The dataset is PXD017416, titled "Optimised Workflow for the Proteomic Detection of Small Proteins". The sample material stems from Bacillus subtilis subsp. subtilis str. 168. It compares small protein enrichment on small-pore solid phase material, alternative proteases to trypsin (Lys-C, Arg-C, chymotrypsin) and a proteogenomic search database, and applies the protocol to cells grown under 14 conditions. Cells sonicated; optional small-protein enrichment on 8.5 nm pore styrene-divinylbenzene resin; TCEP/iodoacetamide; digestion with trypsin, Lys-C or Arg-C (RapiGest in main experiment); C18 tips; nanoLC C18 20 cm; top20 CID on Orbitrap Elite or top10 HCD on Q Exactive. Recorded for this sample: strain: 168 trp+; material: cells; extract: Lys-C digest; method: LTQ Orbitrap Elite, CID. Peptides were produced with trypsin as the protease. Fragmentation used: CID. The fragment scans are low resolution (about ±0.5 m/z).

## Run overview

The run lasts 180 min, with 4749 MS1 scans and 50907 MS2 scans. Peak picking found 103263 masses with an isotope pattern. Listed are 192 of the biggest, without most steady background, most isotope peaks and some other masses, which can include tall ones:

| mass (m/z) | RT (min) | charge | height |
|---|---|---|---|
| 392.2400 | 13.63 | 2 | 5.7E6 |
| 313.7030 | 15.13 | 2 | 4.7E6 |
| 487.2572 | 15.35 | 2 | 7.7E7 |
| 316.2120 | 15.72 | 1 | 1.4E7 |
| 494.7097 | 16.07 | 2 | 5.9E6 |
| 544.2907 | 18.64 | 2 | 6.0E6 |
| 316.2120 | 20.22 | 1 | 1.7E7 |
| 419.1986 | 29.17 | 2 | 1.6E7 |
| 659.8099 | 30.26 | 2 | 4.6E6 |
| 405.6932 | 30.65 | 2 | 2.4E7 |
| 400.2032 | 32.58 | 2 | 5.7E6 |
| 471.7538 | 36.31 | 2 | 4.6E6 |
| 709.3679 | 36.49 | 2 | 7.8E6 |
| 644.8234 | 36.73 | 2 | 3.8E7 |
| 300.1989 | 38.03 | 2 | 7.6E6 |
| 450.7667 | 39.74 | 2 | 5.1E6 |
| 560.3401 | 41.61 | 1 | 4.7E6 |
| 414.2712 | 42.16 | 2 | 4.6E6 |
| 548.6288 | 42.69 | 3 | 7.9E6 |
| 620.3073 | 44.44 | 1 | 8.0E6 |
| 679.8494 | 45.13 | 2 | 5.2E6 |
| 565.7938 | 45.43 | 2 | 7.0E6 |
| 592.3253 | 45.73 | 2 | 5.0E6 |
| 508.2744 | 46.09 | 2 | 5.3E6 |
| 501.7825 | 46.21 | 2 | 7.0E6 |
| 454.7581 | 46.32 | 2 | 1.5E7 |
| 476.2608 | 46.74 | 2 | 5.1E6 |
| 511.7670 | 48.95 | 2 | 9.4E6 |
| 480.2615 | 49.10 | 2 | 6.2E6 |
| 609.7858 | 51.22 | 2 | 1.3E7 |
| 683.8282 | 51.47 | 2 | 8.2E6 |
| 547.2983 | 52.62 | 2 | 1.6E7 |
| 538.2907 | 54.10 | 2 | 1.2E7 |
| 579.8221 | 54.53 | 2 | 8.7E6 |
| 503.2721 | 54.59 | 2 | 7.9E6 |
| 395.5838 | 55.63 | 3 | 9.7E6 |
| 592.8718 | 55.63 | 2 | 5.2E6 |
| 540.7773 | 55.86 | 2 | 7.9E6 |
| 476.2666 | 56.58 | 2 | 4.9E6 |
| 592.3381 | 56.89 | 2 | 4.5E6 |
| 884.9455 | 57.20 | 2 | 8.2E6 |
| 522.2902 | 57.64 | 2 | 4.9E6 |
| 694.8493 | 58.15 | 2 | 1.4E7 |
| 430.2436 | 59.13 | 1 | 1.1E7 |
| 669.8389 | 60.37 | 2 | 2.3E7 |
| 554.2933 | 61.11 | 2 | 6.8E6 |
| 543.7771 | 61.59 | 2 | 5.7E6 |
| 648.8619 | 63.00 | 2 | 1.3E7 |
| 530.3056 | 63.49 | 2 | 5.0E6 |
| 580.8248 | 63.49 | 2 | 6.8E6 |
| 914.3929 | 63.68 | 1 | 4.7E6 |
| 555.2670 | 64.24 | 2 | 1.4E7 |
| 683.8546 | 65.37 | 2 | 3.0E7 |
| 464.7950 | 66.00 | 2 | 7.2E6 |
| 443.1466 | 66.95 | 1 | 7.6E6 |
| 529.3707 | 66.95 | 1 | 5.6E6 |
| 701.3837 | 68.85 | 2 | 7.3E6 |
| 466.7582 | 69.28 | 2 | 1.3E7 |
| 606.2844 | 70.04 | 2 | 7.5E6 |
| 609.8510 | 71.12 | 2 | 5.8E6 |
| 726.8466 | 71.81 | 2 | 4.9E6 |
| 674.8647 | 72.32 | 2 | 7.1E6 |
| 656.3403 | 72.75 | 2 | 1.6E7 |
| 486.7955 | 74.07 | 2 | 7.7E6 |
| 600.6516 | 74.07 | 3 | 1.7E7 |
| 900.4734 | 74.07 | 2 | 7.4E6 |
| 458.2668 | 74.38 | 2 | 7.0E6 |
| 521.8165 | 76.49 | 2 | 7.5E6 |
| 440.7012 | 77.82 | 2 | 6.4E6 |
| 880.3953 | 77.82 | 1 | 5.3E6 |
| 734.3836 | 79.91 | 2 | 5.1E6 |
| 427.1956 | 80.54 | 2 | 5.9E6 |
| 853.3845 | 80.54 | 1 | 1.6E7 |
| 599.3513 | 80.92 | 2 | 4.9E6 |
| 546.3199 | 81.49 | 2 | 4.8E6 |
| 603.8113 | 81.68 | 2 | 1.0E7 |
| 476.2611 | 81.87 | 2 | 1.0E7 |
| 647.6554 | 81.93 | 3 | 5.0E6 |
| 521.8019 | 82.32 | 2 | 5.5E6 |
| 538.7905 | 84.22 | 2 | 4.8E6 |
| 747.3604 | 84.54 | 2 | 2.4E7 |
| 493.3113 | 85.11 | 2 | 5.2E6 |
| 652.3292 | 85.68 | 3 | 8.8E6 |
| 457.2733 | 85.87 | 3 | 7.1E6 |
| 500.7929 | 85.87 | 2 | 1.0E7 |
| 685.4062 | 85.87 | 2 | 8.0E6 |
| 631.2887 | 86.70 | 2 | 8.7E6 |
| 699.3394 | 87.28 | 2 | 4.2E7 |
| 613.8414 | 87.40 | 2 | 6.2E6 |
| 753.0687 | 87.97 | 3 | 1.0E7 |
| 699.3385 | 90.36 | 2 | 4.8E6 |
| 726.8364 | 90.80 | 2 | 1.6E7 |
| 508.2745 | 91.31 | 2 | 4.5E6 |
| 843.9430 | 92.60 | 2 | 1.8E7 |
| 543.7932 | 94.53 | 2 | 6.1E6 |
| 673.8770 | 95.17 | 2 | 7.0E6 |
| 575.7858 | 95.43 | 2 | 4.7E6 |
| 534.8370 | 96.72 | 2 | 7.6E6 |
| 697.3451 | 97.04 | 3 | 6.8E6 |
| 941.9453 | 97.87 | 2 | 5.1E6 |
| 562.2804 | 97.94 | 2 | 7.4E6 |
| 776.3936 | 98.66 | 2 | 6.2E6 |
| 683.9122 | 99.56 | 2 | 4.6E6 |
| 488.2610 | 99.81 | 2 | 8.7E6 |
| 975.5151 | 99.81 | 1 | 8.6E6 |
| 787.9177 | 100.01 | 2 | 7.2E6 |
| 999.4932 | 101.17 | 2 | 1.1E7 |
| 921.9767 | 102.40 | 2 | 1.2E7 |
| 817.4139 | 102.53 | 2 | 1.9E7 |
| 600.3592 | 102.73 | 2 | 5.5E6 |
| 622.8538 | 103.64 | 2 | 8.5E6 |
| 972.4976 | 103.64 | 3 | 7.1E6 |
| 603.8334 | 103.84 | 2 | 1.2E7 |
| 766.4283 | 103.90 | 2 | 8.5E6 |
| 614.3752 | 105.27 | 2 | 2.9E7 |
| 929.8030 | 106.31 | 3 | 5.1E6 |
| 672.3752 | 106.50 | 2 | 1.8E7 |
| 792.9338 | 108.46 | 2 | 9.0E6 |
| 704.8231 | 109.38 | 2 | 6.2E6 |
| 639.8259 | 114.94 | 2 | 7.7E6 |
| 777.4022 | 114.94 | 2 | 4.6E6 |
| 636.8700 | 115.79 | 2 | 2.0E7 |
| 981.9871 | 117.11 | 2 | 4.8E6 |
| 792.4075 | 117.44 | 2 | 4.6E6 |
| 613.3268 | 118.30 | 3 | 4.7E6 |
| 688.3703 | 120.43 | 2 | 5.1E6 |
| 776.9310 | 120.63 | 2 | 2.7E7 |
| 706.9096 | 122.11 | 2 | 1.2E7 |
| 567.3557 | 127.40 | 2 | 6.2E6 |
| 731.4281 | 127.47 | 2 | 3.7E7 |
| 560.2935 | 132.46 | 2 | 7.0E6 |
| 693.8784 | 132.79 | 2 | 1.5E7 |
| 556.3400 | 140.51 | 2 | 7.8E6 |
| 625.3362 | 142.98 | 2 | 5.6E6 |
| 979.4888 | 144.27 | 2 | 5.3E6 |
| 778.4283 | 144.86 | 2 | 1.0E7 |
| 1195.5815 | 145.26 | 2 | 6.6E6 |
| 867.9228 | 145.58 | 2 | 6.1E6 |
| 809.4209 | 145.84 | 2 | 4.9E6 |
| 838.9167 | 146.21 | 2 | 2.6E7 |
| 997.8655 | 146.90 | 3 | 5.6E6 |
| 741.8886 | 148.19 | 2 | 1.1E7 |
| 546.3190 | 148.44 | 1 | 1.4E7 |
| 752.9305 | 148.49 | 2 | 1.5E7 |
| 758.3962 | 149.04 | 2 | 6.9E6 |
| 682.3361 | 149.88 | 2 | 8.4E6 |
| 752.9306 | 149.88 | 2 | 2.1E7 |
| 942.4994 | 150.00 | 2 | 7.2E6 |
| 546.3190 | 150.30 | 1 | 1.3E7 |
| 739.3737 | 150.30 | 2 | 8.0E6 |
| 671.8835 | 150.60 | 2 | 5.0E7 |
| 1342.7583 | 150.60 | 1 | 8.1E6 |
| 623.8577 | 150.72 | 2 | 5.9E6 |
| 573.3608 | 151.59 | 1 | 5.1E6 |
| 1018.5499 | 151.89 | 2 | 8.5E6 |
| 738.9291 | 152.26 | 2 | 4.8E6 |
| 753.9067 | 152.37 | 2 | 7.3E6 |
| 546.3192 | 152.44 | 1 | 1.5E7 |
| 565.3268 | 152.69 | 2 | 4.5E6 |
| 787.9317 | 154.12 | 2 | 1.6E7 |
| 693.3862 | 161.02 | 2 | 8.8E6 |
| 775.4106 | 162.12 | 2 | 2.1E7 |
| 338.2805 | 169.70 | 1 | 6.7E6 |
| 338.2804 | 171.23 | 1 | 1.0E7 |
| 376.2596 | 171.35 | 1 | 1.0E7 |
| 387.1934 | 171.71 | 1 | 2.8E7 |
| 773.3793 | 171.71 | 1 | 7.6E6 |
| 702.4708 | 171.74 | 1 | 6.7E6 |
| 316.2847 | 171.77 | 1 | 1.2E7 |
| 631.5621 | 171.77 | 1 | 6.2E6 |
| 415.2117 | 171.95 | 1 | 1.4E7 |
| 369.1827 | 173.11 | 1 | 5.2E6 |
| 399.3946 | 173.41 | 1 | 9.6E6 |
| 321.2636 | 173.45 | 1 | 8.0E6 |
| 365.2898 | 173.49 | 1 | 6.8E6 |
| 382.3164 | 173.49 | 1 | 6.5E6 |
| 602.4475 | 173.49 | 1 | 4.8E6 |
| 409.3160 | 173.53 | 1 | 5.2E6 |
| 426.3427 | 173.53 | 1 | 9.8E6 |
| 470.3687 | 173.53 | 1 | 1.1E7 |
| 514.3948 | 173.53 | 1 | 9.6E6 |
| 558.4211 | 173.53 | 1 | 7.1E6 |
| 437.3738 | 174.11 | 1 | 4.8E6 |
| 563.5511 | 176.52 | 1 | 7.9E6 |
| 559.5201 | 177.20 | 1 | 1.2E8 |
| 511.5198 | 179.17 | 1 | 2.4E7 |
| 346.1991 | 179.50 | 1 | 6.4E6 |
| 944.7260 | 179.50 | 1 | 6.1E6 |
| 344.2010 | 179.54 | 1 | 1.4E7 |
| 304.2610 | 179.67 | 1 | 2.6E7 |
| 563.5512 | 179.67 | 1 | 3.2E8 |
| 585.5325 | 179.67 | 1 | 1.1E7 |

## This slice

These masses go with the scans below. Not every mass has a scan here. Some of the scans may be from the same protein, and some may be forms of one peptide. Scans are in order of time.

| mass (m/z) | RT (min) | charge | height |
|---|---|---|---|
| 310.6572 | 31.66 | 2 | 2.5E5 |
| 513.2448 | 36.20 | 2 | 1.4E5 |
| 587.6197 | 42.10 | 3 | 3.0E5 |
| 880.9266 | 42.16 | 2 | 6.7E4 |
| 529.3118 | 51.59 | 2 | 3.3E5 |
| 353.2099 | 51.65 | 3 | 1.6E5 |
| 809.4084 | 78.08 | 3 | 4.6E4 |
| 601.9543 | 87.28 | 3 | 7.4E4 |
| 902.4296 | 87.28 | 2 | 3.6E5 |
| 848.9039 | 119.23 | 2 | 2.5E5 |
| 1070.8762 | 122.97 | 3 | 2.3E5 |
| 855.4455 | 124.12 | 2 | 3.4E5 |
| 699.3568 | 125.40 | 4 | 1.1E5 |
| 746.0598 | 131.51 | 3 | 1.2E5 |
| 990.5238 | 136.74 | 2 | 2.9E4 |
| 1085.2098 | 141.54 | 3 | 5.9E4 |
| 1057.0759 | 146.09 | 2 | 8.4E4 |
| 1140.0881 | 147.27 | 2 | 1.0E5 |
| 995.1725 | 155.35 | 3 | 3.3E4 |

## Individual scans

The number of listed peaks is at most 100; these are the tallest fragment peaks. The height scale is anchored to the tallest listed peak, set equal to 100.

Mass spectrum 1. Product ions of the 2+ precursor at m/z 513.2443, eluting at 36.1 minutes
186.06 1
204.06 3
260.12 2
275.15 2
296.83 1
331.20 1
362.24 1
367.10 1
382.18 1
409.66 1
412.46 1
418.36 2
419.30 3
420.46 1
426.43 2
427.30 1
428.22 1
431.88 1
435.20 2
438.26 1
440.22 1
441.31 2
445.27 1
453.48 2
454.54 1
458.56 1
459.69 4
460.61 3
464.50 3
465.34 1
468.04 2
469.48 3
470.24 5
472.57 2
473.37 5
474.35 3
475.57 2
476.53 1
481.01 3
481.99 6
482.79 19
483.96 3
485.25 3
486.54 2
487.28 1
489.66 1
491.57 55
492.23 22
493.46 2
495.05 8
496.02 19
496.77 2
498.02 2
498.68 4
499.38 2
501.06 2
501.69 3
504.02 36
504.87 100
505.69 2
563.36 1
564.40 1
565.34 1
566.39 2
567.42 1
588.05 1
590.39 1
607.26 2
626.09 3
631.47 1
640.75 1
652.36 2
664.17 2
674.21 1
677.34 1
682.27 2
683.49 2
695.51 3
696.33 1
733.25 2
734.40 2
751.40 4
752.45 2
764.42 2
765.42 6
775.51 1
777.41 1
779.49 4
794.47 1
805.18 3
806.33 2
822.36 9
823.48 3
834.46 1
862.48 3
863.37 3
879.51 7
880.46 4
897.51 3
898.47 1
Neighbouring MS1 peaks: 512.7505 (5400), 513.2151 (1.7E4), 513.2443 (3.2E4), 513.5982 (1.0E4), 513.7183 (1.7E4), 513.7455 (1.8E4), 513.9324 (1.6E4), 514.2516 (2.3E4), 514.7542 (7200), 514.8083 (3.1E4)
Ranking:
* (+43.01)-MREFGSAGK (leaning)
Source protein: 6-phospho-5-dehydro-2-deoxy-D-gluconate aldolase (iolJ, P42420), if the peptide is right
Marked peaks:
204.06 → y2
419.30 → y5
420.46 → y5 13C
504.02 → precursor-H2O++
566.39 → y6
607.26 → b4
695.51 → y7
696.33 → y7 13C
751.40 → b6
752.45 → b6 13C
822.36 → b7
823.48 → b7 13C
862.48 → b8-NH3
879.51 → b8
880.46 → b8 13C

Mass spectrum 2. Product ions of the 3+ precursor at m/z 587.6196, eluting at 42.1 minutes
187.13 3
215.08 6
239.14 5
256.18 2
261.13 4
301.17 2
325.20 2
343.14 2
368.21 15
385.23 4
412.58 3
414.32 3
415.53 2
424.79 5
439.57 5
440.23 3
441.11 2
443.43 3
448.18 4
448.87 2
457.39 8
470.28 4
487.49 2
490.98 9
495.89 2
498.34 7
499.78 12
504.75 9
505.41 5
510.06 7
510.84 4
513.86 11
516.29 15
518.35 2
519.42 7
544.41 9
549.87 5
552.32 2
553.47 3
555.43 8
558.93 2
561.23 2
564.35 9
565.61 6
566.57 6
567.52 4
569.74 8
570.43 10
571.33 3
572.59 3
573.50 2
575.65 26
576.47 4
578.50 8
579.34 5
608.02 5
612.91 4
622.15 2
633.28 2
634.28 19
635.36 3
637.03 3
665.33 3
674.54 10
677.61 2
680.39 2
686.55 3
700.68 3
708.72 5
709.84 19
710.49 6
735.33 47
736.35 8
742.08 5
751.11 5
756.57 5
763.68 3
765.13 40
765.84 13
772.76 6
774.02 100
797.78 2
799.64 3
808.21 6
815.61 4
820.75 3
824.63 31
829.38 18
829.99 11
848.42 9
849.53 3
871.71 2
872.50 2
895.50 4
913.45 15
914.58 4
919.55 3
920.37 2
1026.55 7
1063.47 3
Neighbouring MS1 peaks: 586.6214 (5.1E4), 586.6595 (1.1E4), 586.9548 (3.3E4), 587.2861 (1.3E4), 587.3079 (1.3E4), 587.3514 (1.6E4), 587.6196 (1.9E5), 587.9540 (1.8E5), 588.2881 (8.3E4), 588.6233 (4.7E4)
Ranking:
* LTQAFHGSAITDEENK (confident)
Source protein: UPF0173 metal-dependent hydrolase YtkL (ytkL, Q795U4)
Marked peaks:
215.08 → b2
261.13 → y2
343.14 → b3
368.21 → y6++
414.32 → b4
504.75 → b10-H2O++
513.86 → b10++
516.29 → y14+++
555.43 → b11-H2O++
561.23 → b5
564.35 → b11++
634.28 → y5
635.36 → y5 13C
674.54 → y12++
709.84 → y13++
735.33 → y6
736.35 → y6 13C
765.13 → y14-H2O++
774.02 → y14++
824.63 → y15++
848.42 → y7
849.53 → y7 13C
913.45 → b9
914.58 → b9 13C
919.55 → y8
920.37 → y8 13C
1026.55 → b10
1063.47 → y10

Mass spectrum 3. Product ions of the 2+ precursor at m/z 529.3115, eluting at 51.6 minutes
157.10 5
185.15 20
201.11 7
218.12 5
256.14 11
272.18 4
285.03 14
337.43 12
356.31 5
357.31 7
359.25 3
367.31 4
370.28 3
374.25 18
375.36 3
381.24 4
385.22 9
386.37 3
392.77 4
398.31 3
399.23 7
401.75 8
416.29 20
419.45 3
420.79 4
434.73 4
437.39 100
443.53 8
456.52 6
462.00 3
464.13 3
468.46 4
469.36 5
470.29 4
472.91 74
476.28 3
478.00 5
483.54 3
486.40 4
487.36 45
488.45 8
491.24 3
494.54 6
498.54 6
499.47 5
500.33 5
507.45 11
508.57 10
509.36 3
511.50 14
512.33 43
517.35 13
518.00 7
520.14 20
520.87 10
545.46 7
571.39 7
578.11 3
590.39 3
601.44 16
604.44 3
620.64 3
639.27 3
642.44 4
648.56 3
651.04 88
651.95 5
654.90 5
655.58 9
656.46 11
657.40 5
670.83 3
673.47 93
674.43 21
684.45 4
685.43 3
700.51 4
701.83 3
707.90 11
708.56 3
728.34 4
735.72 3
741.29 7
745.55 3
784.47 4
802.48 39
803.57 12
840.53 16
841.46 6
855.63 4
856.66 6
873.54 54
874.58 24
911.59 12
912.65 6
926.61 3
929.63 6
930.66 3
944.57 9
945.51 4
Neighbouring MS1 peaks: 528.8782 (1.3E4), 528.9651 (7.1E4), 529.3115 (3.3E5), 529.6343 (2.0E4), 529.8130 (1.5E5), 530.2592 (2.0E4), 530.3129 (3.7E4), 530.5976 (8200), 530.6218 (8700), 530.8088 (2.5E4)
Ranking:
* LAAEWLRAK (confident)
Source protein: UPF0173 metal-dependent hydrolase YtkL (ytkL, Q795U4)
Marked peaks:
157.10 → a2
185.15 → b2
201.11 → y2-NH3
218.12 → y2
256.14 → b3
337.43 → y5++
356.31 → y3-H2O
367.31 → b4-H2O
374.25 → y3
375.36 → y3 13C
385.22 → b4
386.37 → b4 13C
401.75 → y6++
437.39 → y7++
472.91 → y8++
487.36 → y4
488.45 → y4 13C
520.14 → precursor-H2O++
571.39 → b5
656.46 → y5-NH3 or a6
673.47 → y5
674.43 → y5 13C
684.45 → b6
784.47 → y6-H2O
802.48 → y6
803.57 → y6 13C
840.53 → b7
841.46 → b7 13C
873.54 → y7
874.58 → y7 13C
911.59 → b8
912.65 → b8 13C
926.61 → y8-H2O
944.57 → y8
945.51 → y8 13C

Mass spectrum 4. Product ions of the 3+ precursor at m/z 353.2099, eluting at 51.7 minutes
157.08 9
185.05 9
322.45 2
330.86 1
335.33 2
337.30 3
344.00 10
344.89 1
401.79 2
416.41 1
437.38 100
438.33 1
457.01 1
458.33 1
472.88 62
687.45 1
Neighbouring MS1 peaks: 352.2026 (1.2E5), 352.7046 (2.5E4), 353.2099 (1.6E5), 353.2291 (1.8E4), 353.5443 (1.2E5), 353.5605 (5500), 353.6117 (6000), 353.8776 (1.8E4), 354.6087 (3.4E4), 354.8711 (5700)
Same neutral mass as scan 3, at another charge and at about the same time. Recurring here: scan 3's b2, y5++, y7++ and y8++.
Ranking:
* LAAEWLRAK (confident)
Source protein: UPF0173 metal-dependent hydrolase YtkL (ytkL, Q795U4)
Marked peaks:
157.08 → a2
185.05 → b2
337.30 → y5++
437.38 → y7++
472.88 → y8++

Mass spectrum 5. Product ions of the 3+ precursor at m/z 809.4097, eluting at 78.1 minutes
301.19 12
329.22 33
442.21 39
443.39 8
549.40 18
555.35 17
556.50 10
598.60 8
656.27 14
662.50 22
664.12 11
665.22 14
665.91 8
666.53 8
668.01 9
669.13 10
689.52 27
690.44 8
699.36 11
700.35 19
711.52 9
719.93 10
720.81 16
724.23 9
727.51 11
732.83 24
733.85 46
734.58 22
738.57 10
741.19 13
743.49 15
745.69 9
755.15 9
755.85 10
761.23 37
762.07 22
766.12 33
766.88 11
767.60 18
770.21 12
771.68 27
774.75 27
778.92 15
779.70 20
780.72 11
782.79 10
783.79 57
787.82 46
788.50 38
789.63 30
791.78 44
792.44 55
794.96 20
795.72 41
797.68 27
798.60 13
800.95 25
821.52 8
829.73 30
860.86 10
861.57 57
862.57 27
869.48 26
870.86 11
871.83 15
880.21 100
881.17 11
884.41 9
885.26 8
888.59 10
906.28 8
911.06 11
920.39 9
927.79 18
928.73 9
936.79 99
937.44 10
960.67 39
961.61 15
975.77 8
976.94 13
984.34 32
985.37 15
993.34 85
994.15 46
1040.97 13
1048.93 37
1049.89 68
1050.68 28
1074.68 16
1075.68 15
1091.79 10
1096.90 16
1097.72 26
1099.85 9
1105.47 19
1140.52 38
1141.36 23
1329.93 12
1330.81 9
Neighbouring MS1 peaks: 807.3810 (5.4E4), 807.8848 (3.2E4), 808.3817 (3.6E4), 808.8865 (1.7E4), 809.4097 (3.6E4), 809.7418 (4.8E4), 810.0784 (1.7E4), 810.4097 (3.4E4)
Ranking:
* (+43.01)-ADVILLTHGHNDHVGDTEQIAK (leaning)
Source protein: UPF0173 metal-dependent hydrolase YtkL (ytkL, Q795U4), if the peptide is right
Marked peaks:
301.19 → a3
329.22 → b3
442.21 → b4
443.39 → b4 13C
555.35 → b5
664.12 → y12++
689.52 → y6
690.44 → y6 13C
733.85 → b13++
761.23 → y14++
783.79 → b14++
829.73 → y15++
861.57 → y8
862.57 → y8 13C
869.48 → b16++
880.21 → y16++
888.59 → b8-H2O
936.79 → y17++
960.67 → y9
961.61 → y9 13C
984.34 → b18++ or y18-H2O++
993.34 → y18++
1048.93 → b19++
1049.89 → y19++
1097.72 → y10
1105.47 → b20++
1140.52 → b21++

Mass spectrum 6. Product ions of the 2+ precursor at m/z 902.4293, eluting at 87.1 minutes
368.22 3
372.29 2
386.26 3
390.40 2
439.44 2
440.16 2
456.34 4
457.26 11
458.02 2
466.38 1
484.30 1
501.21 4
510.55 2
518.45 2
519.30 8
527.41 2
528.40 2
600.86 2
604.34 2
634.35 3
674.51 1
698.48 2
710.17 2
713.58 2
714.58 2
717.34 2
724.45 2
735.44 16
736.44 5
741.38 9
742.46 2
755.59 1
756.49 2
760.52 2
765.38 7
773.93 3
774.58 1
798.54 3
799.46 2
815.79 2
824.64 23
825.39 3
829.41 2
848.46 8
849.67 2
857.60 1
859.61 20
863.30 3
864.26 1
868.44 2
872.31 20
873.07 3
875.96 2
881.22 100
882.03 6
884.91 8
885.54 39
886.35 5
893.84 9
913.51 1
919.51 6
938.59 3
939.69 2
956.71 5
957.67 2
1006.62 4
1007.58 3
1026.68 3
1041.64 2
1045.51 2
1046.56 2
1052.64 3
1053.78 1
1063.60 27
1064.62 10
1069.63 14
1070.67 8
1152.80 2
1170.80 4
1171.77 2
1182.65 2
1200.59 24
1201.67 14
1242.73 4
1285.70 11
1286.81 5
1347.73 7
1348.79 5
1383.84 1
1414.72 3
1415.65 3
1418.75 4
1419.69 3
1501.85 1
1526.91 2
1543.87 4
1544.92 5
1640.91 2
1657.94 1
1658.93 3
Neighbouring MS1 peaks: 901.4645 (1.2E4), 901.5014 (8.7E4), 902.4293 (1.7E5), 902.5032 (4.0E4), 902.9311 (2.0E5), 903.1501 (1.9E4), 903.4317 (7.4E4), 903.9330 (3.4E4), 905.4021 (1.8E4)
Compared with scan 2, this peptide measures about 43.01 Da heavier. Shared peaks include that scan's y5, y6, y7, y8, y10, y14++ and y15++. Shifted by that mass: scan 2's b3 to 386.26, b4 to 457.26, b10 to 1069.63.
Ranking:
* (+43.01)-LTQAFHGSAITDEENK (fairly confident)
Source protein: UPF0173 metal-dependent hydrolase YtkL (ytkL, Q795U4)
Marked peaks:
368.22 → b3-H2O
386.26 → b3
439.44 → b4-H2O
457.26 → b4
501.21 → y4-H2O
519.30 → y4
634.35 → y5
735.44 → y6
736.44 → y6 13C
741.38 → b6
742.46 → b6 13C
773.93 → y14++
798.54 → b7
799.46 → b7 13C
824.64 → y15++
848.46 → y7
885.54 → b8
886.35 → b8 13C
919.51 → y8
938.59 → b9-H2O
939.69 → b9-H2O 13C
1006.62 → y9
1007.58 → y9 13C
1052.64 → b10-NH3
1053.78 → b10-NH3 13C
1063.60 → y10
1064.62 → y10 13C
1069.63 → b10
1070.67 → b10 13C
1152.80 → b11-H2O
1170.80 → b11
1171.77 → b11 13C
1200.59 → y11
1201.67 → y11 13C
1285.70 → b12
1286.81 → b12 13C
1347.73 → y12
1348.79 → y12 13C
1414.72 → b13
1415.65 → b13 13C
1418.75 → y13
1419.69 → y13 13C
1543.87 → b14
1544.92 → b14 13C

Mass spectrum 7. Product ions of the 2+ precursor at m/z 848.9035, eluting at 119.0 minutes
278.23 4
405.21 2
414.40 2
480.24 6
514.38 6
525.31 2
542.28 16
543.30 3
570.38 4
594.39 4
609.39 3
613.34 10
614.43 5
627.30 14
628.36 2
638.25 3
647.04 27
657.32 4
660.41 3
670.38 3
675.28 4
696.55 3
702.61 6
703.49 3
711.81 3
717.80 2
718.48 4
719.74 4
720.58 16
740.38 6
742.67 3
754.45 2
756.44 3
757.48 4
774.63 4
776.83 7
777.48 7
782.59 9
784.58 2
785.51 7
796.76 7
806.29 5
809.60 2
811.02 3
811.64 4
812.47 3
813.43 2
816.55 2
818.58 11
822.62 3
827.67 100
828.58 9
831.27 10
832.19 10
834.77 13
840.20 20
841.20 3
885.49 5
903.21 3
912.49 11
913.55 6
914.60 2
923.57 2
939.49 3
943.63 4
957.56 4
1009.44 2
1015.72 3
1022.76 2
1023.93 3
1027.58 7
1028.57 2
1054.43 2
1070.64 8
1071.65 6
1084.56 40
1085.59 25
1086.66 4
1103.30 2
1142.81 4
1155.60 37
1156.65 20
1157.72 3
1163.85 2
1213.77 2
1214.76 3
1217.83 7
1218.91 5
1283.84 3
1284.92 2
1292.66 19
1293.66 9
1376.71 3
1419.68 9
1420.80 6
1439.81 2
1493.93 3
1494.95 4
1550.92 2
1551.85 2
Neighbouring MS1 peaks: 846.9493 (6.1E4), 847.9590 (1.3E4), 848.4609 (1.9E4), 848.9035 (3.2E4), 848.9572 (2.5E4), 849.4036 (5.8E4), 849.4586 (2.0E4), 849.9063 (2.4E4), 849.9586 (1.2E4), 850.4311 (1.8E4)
Ranking:
* (+43.01)-TIFHAGDTALFSDMK (fairly confident)
Source protein: UPF0173 metal-dependent hydrolase YtkL (ytkL, Q795U4)
Marked peaks:
278.23 → y2
405.21 → b3
480.24 → y4
542.28 → b4
543.30 → b4 13C
613.34 → b5
614.43 → b5 13C
627.30 → y5
628.36 → y5 13C
647.04 → y12++
670.38 → b6
720.58 → y13++
740.38 → y6
785.51 → b7
840.20 → precursor-H2O++
912.49 → y8
913.55 → y8 13C
939.49 → b9-H2O
957.56 → b9
1009.44 → y9-H2O
1027.58 → y9
1028.57 → y9 13C
1070.64 → b10
1071.65 → b10 13C
1084.56 → y10
1085.59 → y10 13C
1155.60 → y11
1156.65 → y11 13C
1292.66 → y12
1293.66 → y12 13C
1419.68 → b13
1420.80 → b13 13C
1439.81 → y13

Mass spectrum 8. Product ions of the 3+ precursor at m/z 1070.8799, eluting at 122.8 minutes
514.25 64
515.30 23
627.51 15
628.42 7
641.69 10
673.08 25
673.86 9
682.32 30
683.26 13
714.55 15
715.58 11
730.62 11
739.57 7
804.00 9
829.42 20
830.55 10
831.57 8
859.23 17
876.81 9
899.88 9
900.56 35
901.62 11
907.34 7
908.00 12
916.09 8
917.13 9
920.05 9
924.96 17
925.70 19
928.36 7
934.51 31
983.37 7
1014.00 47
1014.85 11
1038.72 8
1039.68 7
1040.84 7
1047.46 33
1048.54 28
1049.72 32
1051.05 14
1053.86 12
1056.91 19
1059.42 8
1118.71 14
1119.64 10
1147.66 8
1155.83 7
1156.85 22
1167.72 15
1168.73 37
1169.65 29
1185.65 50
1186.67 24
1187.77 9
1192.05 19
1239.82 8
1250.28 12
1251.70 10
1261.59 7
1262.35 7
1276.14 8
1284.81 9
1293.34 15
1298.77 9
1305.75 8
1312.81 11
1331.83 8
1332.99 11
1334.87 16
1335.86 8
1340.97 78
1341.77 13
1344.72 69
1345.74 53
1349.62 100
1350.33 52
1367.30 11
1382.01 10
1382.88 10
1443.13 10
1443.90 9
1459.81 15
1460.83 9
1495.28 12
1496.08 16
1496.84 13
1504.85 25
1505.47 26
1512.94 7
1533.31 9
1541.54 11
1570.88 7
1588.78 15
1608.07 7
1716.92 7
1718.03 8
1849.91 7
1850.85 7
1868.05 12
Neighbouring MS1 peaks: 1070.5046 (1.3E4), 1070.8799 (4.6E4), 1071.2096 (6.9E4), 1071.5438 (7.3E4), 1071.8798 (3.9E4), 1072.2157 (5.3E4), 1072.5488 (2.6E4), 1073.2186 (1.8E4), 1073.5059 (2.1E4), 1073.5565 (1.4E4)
Ranking:
* QVVPVHYNTFPVIEQDPEAFADSLPGGVGK (confident)
Source protein: UPF0173 metal-dependent hydrolase YtkL (ytkL, Q795U4)
Marked peaks:
514.25 → y6
515.30 → y6 13C
627.51 → y7
628.42 → y7 13C
673.08 → y14++
714.55 → y8
730.62 → y15++
829.42 → y9
830.55 → y9 13C
859.23 → y17++
876.81 → b15++
900.56 → y10
901.62 → y10 13C
924.96 → b16-H2O++
1014.00 → y20++
1047.46 → y11
1118.71 → y12
1119.64 → y12 13C
1185.65 → b10
1186.67 → b10 13C
1192.05 → b21++
1276.14 → y24++
1344.72 → y14
1345.74 → y14 13C
1349.62 → b24++
1459.81 → y15
1460.83 → y15 13C
1495.28 → b28-H2O++
1716.92 → y17
1718.03 → y17 13C
1849.91 → b16-NH3
1850.85 → b16-NH3 13C

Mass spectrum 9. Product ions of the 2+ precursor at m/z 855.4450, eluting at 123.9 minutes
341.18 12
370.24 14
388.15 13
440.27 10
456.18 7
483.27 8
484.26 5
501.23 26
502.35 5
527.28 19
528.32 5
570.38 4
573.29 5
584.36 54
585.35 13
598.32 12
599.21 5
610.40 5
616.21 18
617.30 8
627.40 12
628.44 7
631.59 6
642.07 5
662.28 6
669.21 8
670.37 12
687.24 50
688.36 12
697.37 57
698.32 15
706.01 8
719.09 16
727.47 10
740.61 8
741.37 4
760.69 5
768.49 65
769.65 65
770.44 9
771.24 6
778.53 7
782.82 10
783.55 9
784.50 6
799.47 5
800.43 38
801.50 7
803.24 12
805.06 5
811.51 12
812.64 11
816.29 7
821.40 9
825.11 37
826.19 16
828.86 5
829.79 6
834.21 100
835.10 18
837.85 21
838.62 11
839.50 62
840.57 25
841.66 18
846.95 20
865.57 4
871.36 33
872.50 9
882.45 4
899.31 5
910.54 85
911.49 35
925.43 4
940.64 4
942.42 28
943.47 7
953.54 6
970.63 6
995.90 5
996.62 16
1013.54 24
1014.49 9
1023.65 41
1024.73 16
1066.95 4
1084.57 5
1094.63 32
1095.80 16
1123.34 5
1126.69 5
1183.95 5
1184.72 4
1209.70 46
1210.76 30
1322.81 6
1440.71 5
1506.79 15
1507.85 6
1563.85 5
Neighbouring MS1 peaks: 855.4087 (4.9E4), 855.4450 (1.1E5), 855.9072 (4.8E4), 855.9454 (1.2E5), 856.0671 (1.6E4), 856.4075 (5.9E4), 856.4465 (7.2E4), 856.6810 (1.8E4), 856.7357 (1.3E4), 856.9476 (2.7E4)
Ranking:
* (+43.01)-ETNIDALAAALGSVHGK (fairly confident)
Source protein: 6-phospho-5-dehydro-2-deoxy-D-gluconate aldolase (iolJ, P42420)
Marked peaks:
341.18 → y3
370.24 → b3-H2O
388.15 → b3
440.27 → y4
483.27 → b4-H2O
501.23 → b4
502.35 → b4 13C
527.28 → y5
528.32 → y5 13C
584.36 → y6
585.35 → y6 13C
598.32 → b5-H2O
616.21 → b5
617.30 → b5 13C
669.21 → b6-H2O
670.37 → b6-NH3
687.24 → b6
688.36 → b6 13C
697.37 → y7
698.32 → y7 13C
719.09 → y15++
768.49 → y8
800.43 → b7
801.50 → b7 13C
839.50 → y9
840.57 → y9 13C
871.36 → b8
872.50 → b8 13C
910.54 → y10
911.49 → y10 13C
925.43 → b9-NH3
942.42 → b9
943.47 → b9 13C
1013.54 → b10
1014.49 → b10 13C
1023.65 → y11
1024.73 → y11 13C
1094.63 → y12
1095.80 → y12 13C
1126.69 → b11
1209.70 → y13
1210.76 → y13 13C
1322.81 → y14
1506.79 → b15
1507.85 → b15 13C
1563.85 → b16

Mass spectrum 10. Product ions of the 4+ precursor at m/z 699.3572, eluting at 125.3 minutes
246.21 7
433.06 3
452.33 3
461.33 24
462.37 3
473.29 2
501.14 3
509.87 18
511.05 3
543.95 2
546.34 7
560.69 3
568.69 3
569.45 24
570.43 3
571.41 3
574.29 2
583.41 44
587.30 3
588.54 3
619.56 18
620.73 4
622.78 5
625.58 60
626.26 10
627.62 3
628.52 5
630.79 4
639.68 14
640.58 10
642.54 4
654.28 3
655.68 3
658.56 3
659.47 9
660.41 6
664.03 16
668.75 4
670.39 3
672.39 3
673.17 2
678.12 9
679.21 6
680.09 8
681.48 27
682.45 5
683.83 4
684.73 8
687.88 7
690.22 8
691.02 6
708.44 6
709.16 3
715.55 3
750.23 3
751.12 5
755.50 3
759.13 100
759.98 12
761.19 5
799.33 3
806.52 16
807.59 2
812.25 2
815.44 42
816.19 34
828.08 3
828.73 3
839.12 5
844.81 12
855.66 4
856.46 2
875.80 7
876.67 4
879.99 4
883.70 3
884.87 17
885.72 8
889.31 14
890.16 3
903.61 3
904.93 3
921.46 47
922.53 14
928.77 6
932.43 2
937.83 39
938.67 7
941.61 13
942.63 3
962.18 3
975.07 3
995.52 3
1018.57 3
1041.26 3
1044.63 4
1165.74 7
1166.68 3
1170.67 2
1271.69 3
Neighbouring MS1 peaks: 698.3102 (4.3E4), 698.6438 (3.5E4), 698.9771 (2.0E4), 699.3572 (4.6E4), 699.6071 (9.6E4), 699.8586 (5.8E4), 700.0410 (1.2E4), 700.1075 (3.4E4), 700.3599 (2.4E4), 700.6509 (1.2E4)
Ranking:
* (+43.01)-DHHIIFDPFLTGNSLTDIKPEDVK (fairly confident)
Source protein: UPF0173 metal-dependent hydrolase YtkL (ytkL, Q795U4)
Marked peaks:
246.21 → y2
461.33 → b7++
509.87 → b8++
546.34 → b4
569.45 → y5-H2O
583.41 → b9++
587.30 → y5
625.58 → y17+++
659.47 → b5
664.03 → y18+++
680.09 → y12++
715.55 → y6
759.13 → y14++
806.52 → b6
807.59 → b6 13C
815.44 → y15++
889.31 → y16++
921.46 → b7
922.53 → b7 13C
937.83 → y17++
1018.57 → b8
1044.63 → y9
1165.74 → b9
1166.68 → b9 13C

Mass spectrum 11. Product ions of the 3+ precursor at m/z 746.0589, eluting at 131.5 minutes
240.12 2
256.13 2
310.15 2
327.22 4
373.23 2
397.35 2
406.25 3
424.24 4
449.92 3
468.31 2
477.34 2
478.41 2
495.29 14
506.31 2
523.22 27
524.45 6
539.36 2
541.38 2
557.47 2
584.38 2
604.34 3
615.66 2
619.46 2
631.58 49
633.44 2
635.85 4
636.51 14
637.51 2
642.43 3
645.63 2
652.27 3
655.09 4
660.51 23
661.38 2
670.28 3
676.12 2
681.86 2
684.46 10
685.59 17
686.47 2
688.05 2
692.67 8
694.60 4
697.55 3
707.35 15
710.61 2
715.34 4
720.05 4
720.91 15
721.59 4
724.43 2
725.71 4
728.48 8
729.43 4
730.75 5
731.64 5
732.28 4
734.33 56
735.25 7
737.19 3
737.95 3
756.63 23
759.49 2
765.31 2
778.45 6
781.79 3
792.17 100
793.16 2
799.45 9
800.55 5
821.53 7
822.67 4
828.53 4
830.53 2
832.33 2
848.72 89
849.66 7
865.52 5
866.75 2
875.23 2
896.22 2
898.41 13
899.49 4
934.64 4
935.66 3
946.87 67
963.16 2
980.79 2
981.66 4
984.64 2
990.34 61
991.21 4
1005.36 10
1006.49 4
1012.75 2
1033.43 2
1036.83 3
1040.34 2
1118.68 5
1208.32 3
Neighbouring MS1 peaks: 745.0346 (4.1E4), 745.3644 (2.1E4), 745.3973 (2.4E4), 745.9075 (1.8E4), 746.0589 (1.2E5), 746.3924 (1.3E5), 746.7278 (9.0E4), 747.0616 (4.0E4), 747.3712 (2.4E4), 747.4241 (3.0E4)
Ranking:
* EQSPVIAAASDRLVDYLGGFK (confident)
Source protein: 6-phospho-5-dehydro-2-deoxy-D-gluconate aldolase (iolJ, P42420)
Marked peaks:
240.12 → b2-H2O
424.24 → b4-H2O
523.22 → b5-H2O
631.58 → y18+++
636.51 → b6-H2O
637.51 → b6-H2O 13C
660.51 → y19+++
684.46 → y6
685.59 → y12++
707.35 → b7-H2O
720.91 → y13++
756.63 → y14++
778.45 → b8-H2O
792.17 → y15++
799.45 → y7
800.55 → y7 13C
848.72 → y16++
898.41 → y8 or y17++
946.87 → y18++
990.34 → y19++

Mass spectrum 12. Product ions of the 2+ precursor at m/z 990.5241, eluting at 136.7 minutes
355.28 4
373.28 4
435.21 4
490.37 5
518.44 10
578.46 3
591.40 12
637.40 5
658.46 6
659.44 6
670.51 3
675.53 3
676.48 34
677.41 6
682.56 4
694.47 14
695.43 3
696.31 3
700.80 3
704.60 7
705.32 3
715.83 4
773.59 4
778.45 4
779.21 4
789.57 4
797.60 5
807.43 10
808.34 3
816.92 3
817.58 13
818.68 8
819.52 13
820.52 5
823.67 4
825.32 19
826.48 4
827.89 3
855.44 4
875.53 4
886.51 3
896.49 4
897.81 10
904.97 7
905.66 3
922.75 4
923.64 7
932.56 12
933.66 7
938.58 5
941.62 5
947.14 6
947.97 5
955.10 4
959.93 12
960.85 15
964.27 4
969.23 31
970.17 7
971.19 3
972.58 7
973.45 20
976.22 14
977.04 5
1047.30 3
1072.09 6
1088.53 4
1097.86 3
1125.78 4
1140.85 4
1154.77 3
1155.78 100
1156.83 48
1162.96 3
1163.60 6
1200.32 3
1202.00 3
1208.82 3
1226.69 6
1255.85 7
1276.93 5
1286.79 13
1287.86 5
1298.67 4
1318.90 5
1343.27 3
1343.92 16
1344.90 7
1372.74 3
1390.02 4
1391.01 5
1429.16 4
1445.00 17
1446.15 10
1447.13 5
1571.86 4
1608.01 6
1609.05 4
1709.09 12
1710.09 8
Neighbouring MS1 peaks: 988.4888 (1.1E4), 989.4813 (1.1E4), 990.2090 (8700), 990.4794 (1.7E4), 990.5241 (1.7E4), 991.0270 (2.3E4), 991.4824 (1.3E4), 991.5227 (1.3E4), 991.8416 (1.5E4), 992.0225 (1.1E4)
Ranking:
* (+57.02)-TITYTGMPAGILLTVEDK (leaning)
Source protein: UPF0173 metal-dependent hydrolase YtkL (ytkL, Q795U4), if the peptide is right
Marked peaks:
355.28 → b3-H2O
490.37 → y4
518.44 → b4-H2O
591.40 → y5
637.40 → b5
676.48 → b6-H2O
677.41 → b6-H2O 13C
694.47 → b6
695.43 → b6 13C
704.60 → y6
797.60 → a7
807.43 → b7-H2O
808.34 → b7-H2O 13C
817.58 → y7
818.68 → y7 13C
825.32 → b7
826.48 → b7 13C
1155.78 → y11
1156.83 → y11 13C
1163.60 → b11
1276.93 → b12
1286.79 → y12
1287.86 → y12 13C
1343.92 → y13
1344.90 → y13 13C
1390.02 → b13
1445.00 → y14
1446.15 → y14 13C
1608.01 → y15
1609.05 → y15 13C
1709.09 → y16
1710.09 → y16 13C

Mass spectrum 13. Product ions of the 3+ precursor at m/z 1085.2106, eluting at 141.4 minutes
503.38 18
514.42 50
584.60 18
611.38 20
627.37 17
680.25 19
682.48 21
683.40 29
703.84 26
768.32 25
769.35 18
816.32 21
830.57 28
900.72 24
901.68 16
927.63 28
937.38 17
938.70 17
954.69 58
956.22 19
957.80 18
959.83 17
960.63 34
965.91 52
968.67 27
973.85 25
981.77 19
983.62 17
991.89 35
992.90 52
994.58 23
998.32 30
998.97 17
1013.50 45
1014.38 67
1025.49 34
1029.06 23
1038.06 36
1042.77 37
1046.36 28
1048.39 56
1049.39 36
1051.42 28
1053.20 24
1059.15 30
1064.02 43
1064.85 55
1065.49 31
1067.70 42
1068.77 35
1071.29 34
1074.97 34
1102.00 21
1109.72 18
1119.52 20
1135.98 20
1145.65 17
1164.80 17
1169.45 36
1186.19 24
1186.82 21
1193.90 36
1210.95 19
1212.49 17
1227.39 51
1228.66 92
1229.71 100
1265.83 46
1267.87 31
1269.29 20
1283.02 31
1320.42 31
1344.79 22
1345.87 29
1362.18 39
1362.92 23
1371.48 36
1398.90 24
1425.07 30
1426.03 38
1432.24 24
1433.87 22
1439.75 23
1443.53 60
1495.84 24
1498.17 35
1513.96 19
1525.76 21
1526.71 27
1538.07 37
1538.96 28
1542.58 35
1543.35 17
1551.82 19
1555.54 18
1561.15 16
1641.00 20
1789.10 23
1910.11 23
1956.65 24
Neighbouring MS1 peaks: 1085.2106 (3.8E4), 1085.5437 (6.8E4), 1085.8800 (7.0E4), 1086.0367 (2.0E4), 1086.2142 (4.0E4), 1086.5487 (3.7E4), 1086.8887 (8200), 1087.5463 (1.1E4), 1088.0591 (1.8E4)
Ranking: no peptide assigned

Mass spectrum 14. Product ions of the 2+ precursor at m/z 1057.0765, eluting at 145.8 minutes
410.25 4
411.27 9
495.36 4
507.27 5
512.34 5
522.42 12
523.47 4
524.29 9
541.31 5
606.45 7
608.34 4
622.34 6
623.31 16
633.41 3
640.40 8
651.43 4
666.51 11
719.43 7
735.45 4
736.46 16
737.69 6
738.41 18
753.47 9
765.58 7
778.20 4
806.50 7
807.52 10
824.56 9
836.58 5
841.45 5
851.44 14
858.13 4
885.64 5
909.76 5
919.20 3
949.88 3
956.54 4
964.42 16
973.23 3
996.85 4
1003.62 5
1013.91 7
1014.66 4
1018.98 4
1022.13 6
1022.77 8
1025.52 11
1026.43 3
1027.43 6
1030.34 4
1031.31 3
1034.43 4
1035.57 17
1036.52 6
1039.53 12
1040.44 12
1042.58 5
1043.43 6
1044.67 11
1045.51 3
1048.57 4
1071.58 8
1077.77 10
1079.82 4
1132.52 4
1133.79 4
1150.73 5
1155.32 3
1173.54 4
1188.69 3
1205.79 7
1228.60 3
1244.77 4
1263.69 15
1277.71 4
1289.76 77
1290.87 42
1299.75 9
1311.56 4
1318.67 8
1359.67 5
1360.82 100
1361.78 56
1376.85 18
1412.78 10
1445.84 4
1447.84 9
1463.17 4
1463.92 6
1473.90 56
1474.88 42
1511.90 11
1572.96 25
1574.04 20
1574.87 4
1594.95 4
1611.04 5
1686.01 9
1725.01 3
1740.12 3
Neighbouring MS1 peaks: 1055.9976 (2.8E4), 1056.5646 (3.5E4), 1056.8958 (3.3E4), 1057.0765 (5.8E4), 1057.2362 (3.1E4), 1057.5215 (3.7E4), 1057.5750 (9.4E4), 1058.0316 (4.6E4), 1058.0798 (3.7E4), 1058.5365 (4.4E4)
Ranking:
* QNNALVIAPNELAVYLGWK (fairly confident)
Source protein: UPF0173 metal-dependent hydrolase YtkL (ytkL, Q795U4)
Marked peaks:
410.25 → b4-H2O
411.27 → b4-NH3
524.29 → b5-NH3
541.31 → b5
622.34 → b6-H2O
623.31 → b6-NH3
640.40 → b6
666.51 → y5
735.45 → b7-H2O
736.46 → b7-NH3
753.47 → b7
765.58 → y6
806.50 → b8-H2O
807.52 → b8-NH3
824.56 → b8
836.58 → y7
1035.57 → b10
1036.52 → b10 13C
1277.71 → b12
1289.76 → y11
1290.87 → y11 13C
1360.82 → y12
1361.78 → y12 13C
1447.84 → b14
1473.90 → y13
1474.88 → y13 13C
1572.96 → y14
1574.04 → y14 13C
1611.04 → b15
1686.01 → y15
1740.12 → y16-NH3

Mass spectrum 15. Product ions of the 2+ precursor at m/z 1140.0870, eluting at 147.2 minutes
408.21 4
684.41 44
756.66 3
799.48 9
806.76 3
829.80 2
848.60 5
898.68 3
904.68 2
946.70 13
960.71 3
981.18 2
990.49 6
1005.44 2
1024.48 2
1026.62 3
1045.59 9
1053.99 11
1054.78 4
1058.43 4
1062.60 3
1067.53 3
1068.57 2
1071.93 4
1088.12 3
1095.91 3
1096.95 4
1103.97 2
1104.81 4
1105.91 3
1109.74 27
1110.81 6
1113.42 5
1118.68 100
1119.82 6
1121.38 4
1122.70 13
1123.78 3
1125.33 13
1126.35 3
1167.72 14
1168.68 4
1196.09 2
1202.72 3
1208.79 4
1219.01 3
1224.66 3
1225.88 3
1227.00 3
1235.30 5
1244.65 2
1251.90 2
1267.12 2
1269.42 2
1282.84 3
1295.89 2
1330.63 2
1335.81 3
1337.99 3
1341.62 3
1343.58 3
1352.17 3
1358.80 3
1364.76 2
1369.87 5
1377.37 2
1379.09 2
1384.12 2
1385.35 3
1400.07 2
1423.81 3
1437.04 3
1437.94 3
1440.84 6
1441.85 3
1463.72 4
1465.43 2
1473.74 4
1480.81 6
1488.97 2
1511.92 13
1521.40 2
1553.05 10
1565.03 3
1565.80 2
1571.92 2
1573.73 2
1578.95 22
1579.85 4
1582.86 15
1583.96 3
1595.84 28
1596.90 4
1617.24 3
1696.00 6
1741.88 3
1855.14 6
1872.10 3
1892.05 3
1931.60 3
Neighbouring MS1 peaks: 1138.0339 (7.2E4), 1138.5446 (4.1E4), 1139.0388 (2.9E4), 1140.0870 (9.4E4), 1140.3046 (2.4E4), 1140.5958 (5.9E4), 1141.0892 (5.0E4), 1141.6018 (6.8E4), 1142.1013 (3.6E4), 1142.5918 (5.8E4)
Compared with scan 11, the neutral mass is about 43.00 Da heavier. Shared peaks include that scan's y6, y7 and y18++.
Ranking:
* (+43.01)-EQSPVIAAASDRLVDYLGGFK (fairly confident)
Source protein: 6-phospho-5-dehydro-2-deoxy-D-gluconate aldolase (iolJ, P42420)
Marked peaks:
408.21 → y4
684.41 → y6
799.48 → y7
946.70 → y18++
1053.99 → y20++
1167.72 → y10
1168.68 → y10 13C
1282.84 → y11
1364.76 → b13-NH3
1369.87 → y12
1423.81 → y13-NH3
1440.84 → y13
1441.85 → y13 13C
1480.81 → b14
1511.92 → y14
1578.95 → b15-NH3
1579.85 → b15-NH3 13C
1582.86 → y15
1583.96 → y15 13C
1595.84 → b15
1596.90 → b15 13C
1696.00 → y16
1741.88 → b16-NH3
1872.10 → b17
1892.05 → y18

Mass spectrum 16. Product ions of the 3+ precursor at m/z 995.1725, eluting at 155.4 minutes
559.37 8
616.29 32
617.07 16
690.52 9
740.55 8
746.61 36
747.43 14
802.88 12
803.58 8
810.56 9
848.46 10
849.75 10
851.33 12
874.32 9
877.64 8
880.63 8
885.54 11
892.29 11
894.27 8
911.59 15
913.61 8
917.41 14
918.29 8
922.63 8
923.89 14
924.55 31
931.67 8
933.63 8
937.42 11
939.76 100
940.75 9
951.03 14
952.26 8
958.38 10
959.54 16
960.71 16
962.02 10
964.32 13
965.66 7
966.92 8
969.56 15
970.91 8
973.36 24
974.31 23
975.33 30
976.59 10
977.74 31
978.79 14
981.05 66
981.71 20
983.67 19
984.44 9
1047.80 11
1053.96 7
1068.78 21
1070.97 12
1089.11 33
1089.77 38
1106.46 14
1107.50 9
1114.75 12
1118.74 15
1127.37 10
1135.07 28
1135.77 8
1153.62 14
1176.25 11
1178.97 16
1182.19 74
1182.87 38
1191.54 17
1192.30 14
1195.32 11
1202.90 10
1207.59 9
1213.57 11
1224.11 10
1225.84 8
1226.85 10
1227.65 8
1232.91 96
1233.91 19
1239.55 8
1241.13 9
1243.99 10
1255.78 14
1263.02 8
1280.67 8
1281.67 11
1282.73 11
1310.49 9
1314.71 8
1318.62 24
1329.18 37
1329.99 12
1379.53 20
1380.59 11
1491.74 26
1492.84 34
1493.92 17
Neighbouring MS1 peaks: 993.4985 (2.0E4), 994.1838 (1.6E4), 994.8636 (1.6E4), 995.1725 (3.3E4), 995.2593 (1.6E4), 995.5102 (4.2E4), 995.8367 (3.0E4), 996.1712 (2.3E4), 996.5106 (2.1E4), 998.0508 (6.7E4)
Ranking:
* (+43.01)-LIGELNHIDLAFLPIGDNFTMGPEDAK (leaning)
Source protein: UPF0173 metal-dependent hydrolase YtkL (ytkL, Q795U4), if the peptide is right
Marked peaks:
559.37 → y5
616.29 → y6
690.52 → b12++
746.61 → y14++
802.88 → y15++
848.46 → y8
880.63 → b16++
933.63 → b8
1068.78 → b19++
1281.67 → y12
1282.73 → y12 13C
1329.18 → y24++
1491.74 → y14
1492.84 → b13
1493.92 → b13 13C

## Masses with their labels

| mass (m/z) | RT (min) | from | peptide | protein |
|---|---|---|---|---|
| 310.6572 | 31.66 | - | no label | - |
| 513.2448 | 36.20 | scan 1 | (+43.01)-MREFGSAGK (uncertain) | iolJ, if the peptide is right |
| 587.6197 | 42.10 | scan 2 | LTQAFHGSAITDEENK | ytkL |
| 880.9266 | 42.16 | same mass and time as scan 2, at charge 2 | LTQAFHGSAITDEENK | ytkL |
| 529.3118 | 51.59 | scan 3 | LAAEWLRAK | ytkL |
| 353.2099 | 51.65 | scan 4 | LAAEWLRAK | ytkL |
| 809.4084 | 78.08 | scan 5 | (+43.01)-ADVILLTHGHNDHVGDTEQIAK (uncertain) | ytkL, if the peptide is right |
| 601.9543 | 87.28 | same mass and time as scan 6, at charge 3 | (+43.01)-LTQAFHGSAITDEENK | ytkL |
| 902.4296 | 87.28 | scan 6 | (+43.01)-LTQAFHGSAITDEENK | ytkL |
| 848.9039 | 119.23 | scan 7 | (+43.01)-TIFHAGDTALFSDMK | ytkL |
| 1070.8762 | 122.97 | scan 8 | QVVPVHYNTFPVIEQDPEAFADSLPGGVGK | ytkL |
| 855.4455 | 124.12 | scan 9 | (+43.01)-ETNIDALAAALGSVHGK | iolJ |
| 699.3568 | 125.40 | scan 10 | (+43.01)-DHHIIFDPFLTGNSLTDIKPEDVK | ytkL |
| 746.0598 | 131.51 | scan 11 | EQSPVIAAASDRLVDYLGGFK | iolJ |
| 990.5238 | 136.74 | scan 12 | (+57.02)-TITYTGMPAGILLTVEDK (uncertain) | ytkL, if the peptide is right |
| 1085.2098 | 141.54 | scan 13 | no label | - |
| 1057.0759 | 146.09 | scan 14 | QNNALVIAPNELAVYLGWK | ytkL |
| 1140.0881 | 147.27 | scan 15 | (+43.01)-EQSPVIAAASDRLVDYLGGFK | iolJ |
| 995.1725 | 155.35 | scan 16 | (+43.01)-LIGELNHIDLAFLPIGDNFTMGPEDAK (uncertain) | ytkL, if the peptide is right |

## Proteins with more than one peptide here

- Scans 2, 3, 4, 6, 7, 8, 10 and 14: 6 peptides of UPF0173 metal-dependent hydrolase YtkL (ytkL, Q795U4). These scans cover residues 17-40, 63-81, 103-118, 137-151 and 179-217 of its 227 residues. Scans 5, 12 and 16 may belong here too.
- Scans 9, 11 and 15: 2 peptides of 6-phospho-5-dehydro-2-deoxy-D-gluconate aldolase (iolJ, P42420). These scans cover residues 41-61 and 166-182 of its 290 residues. Scan 1 may belong here too.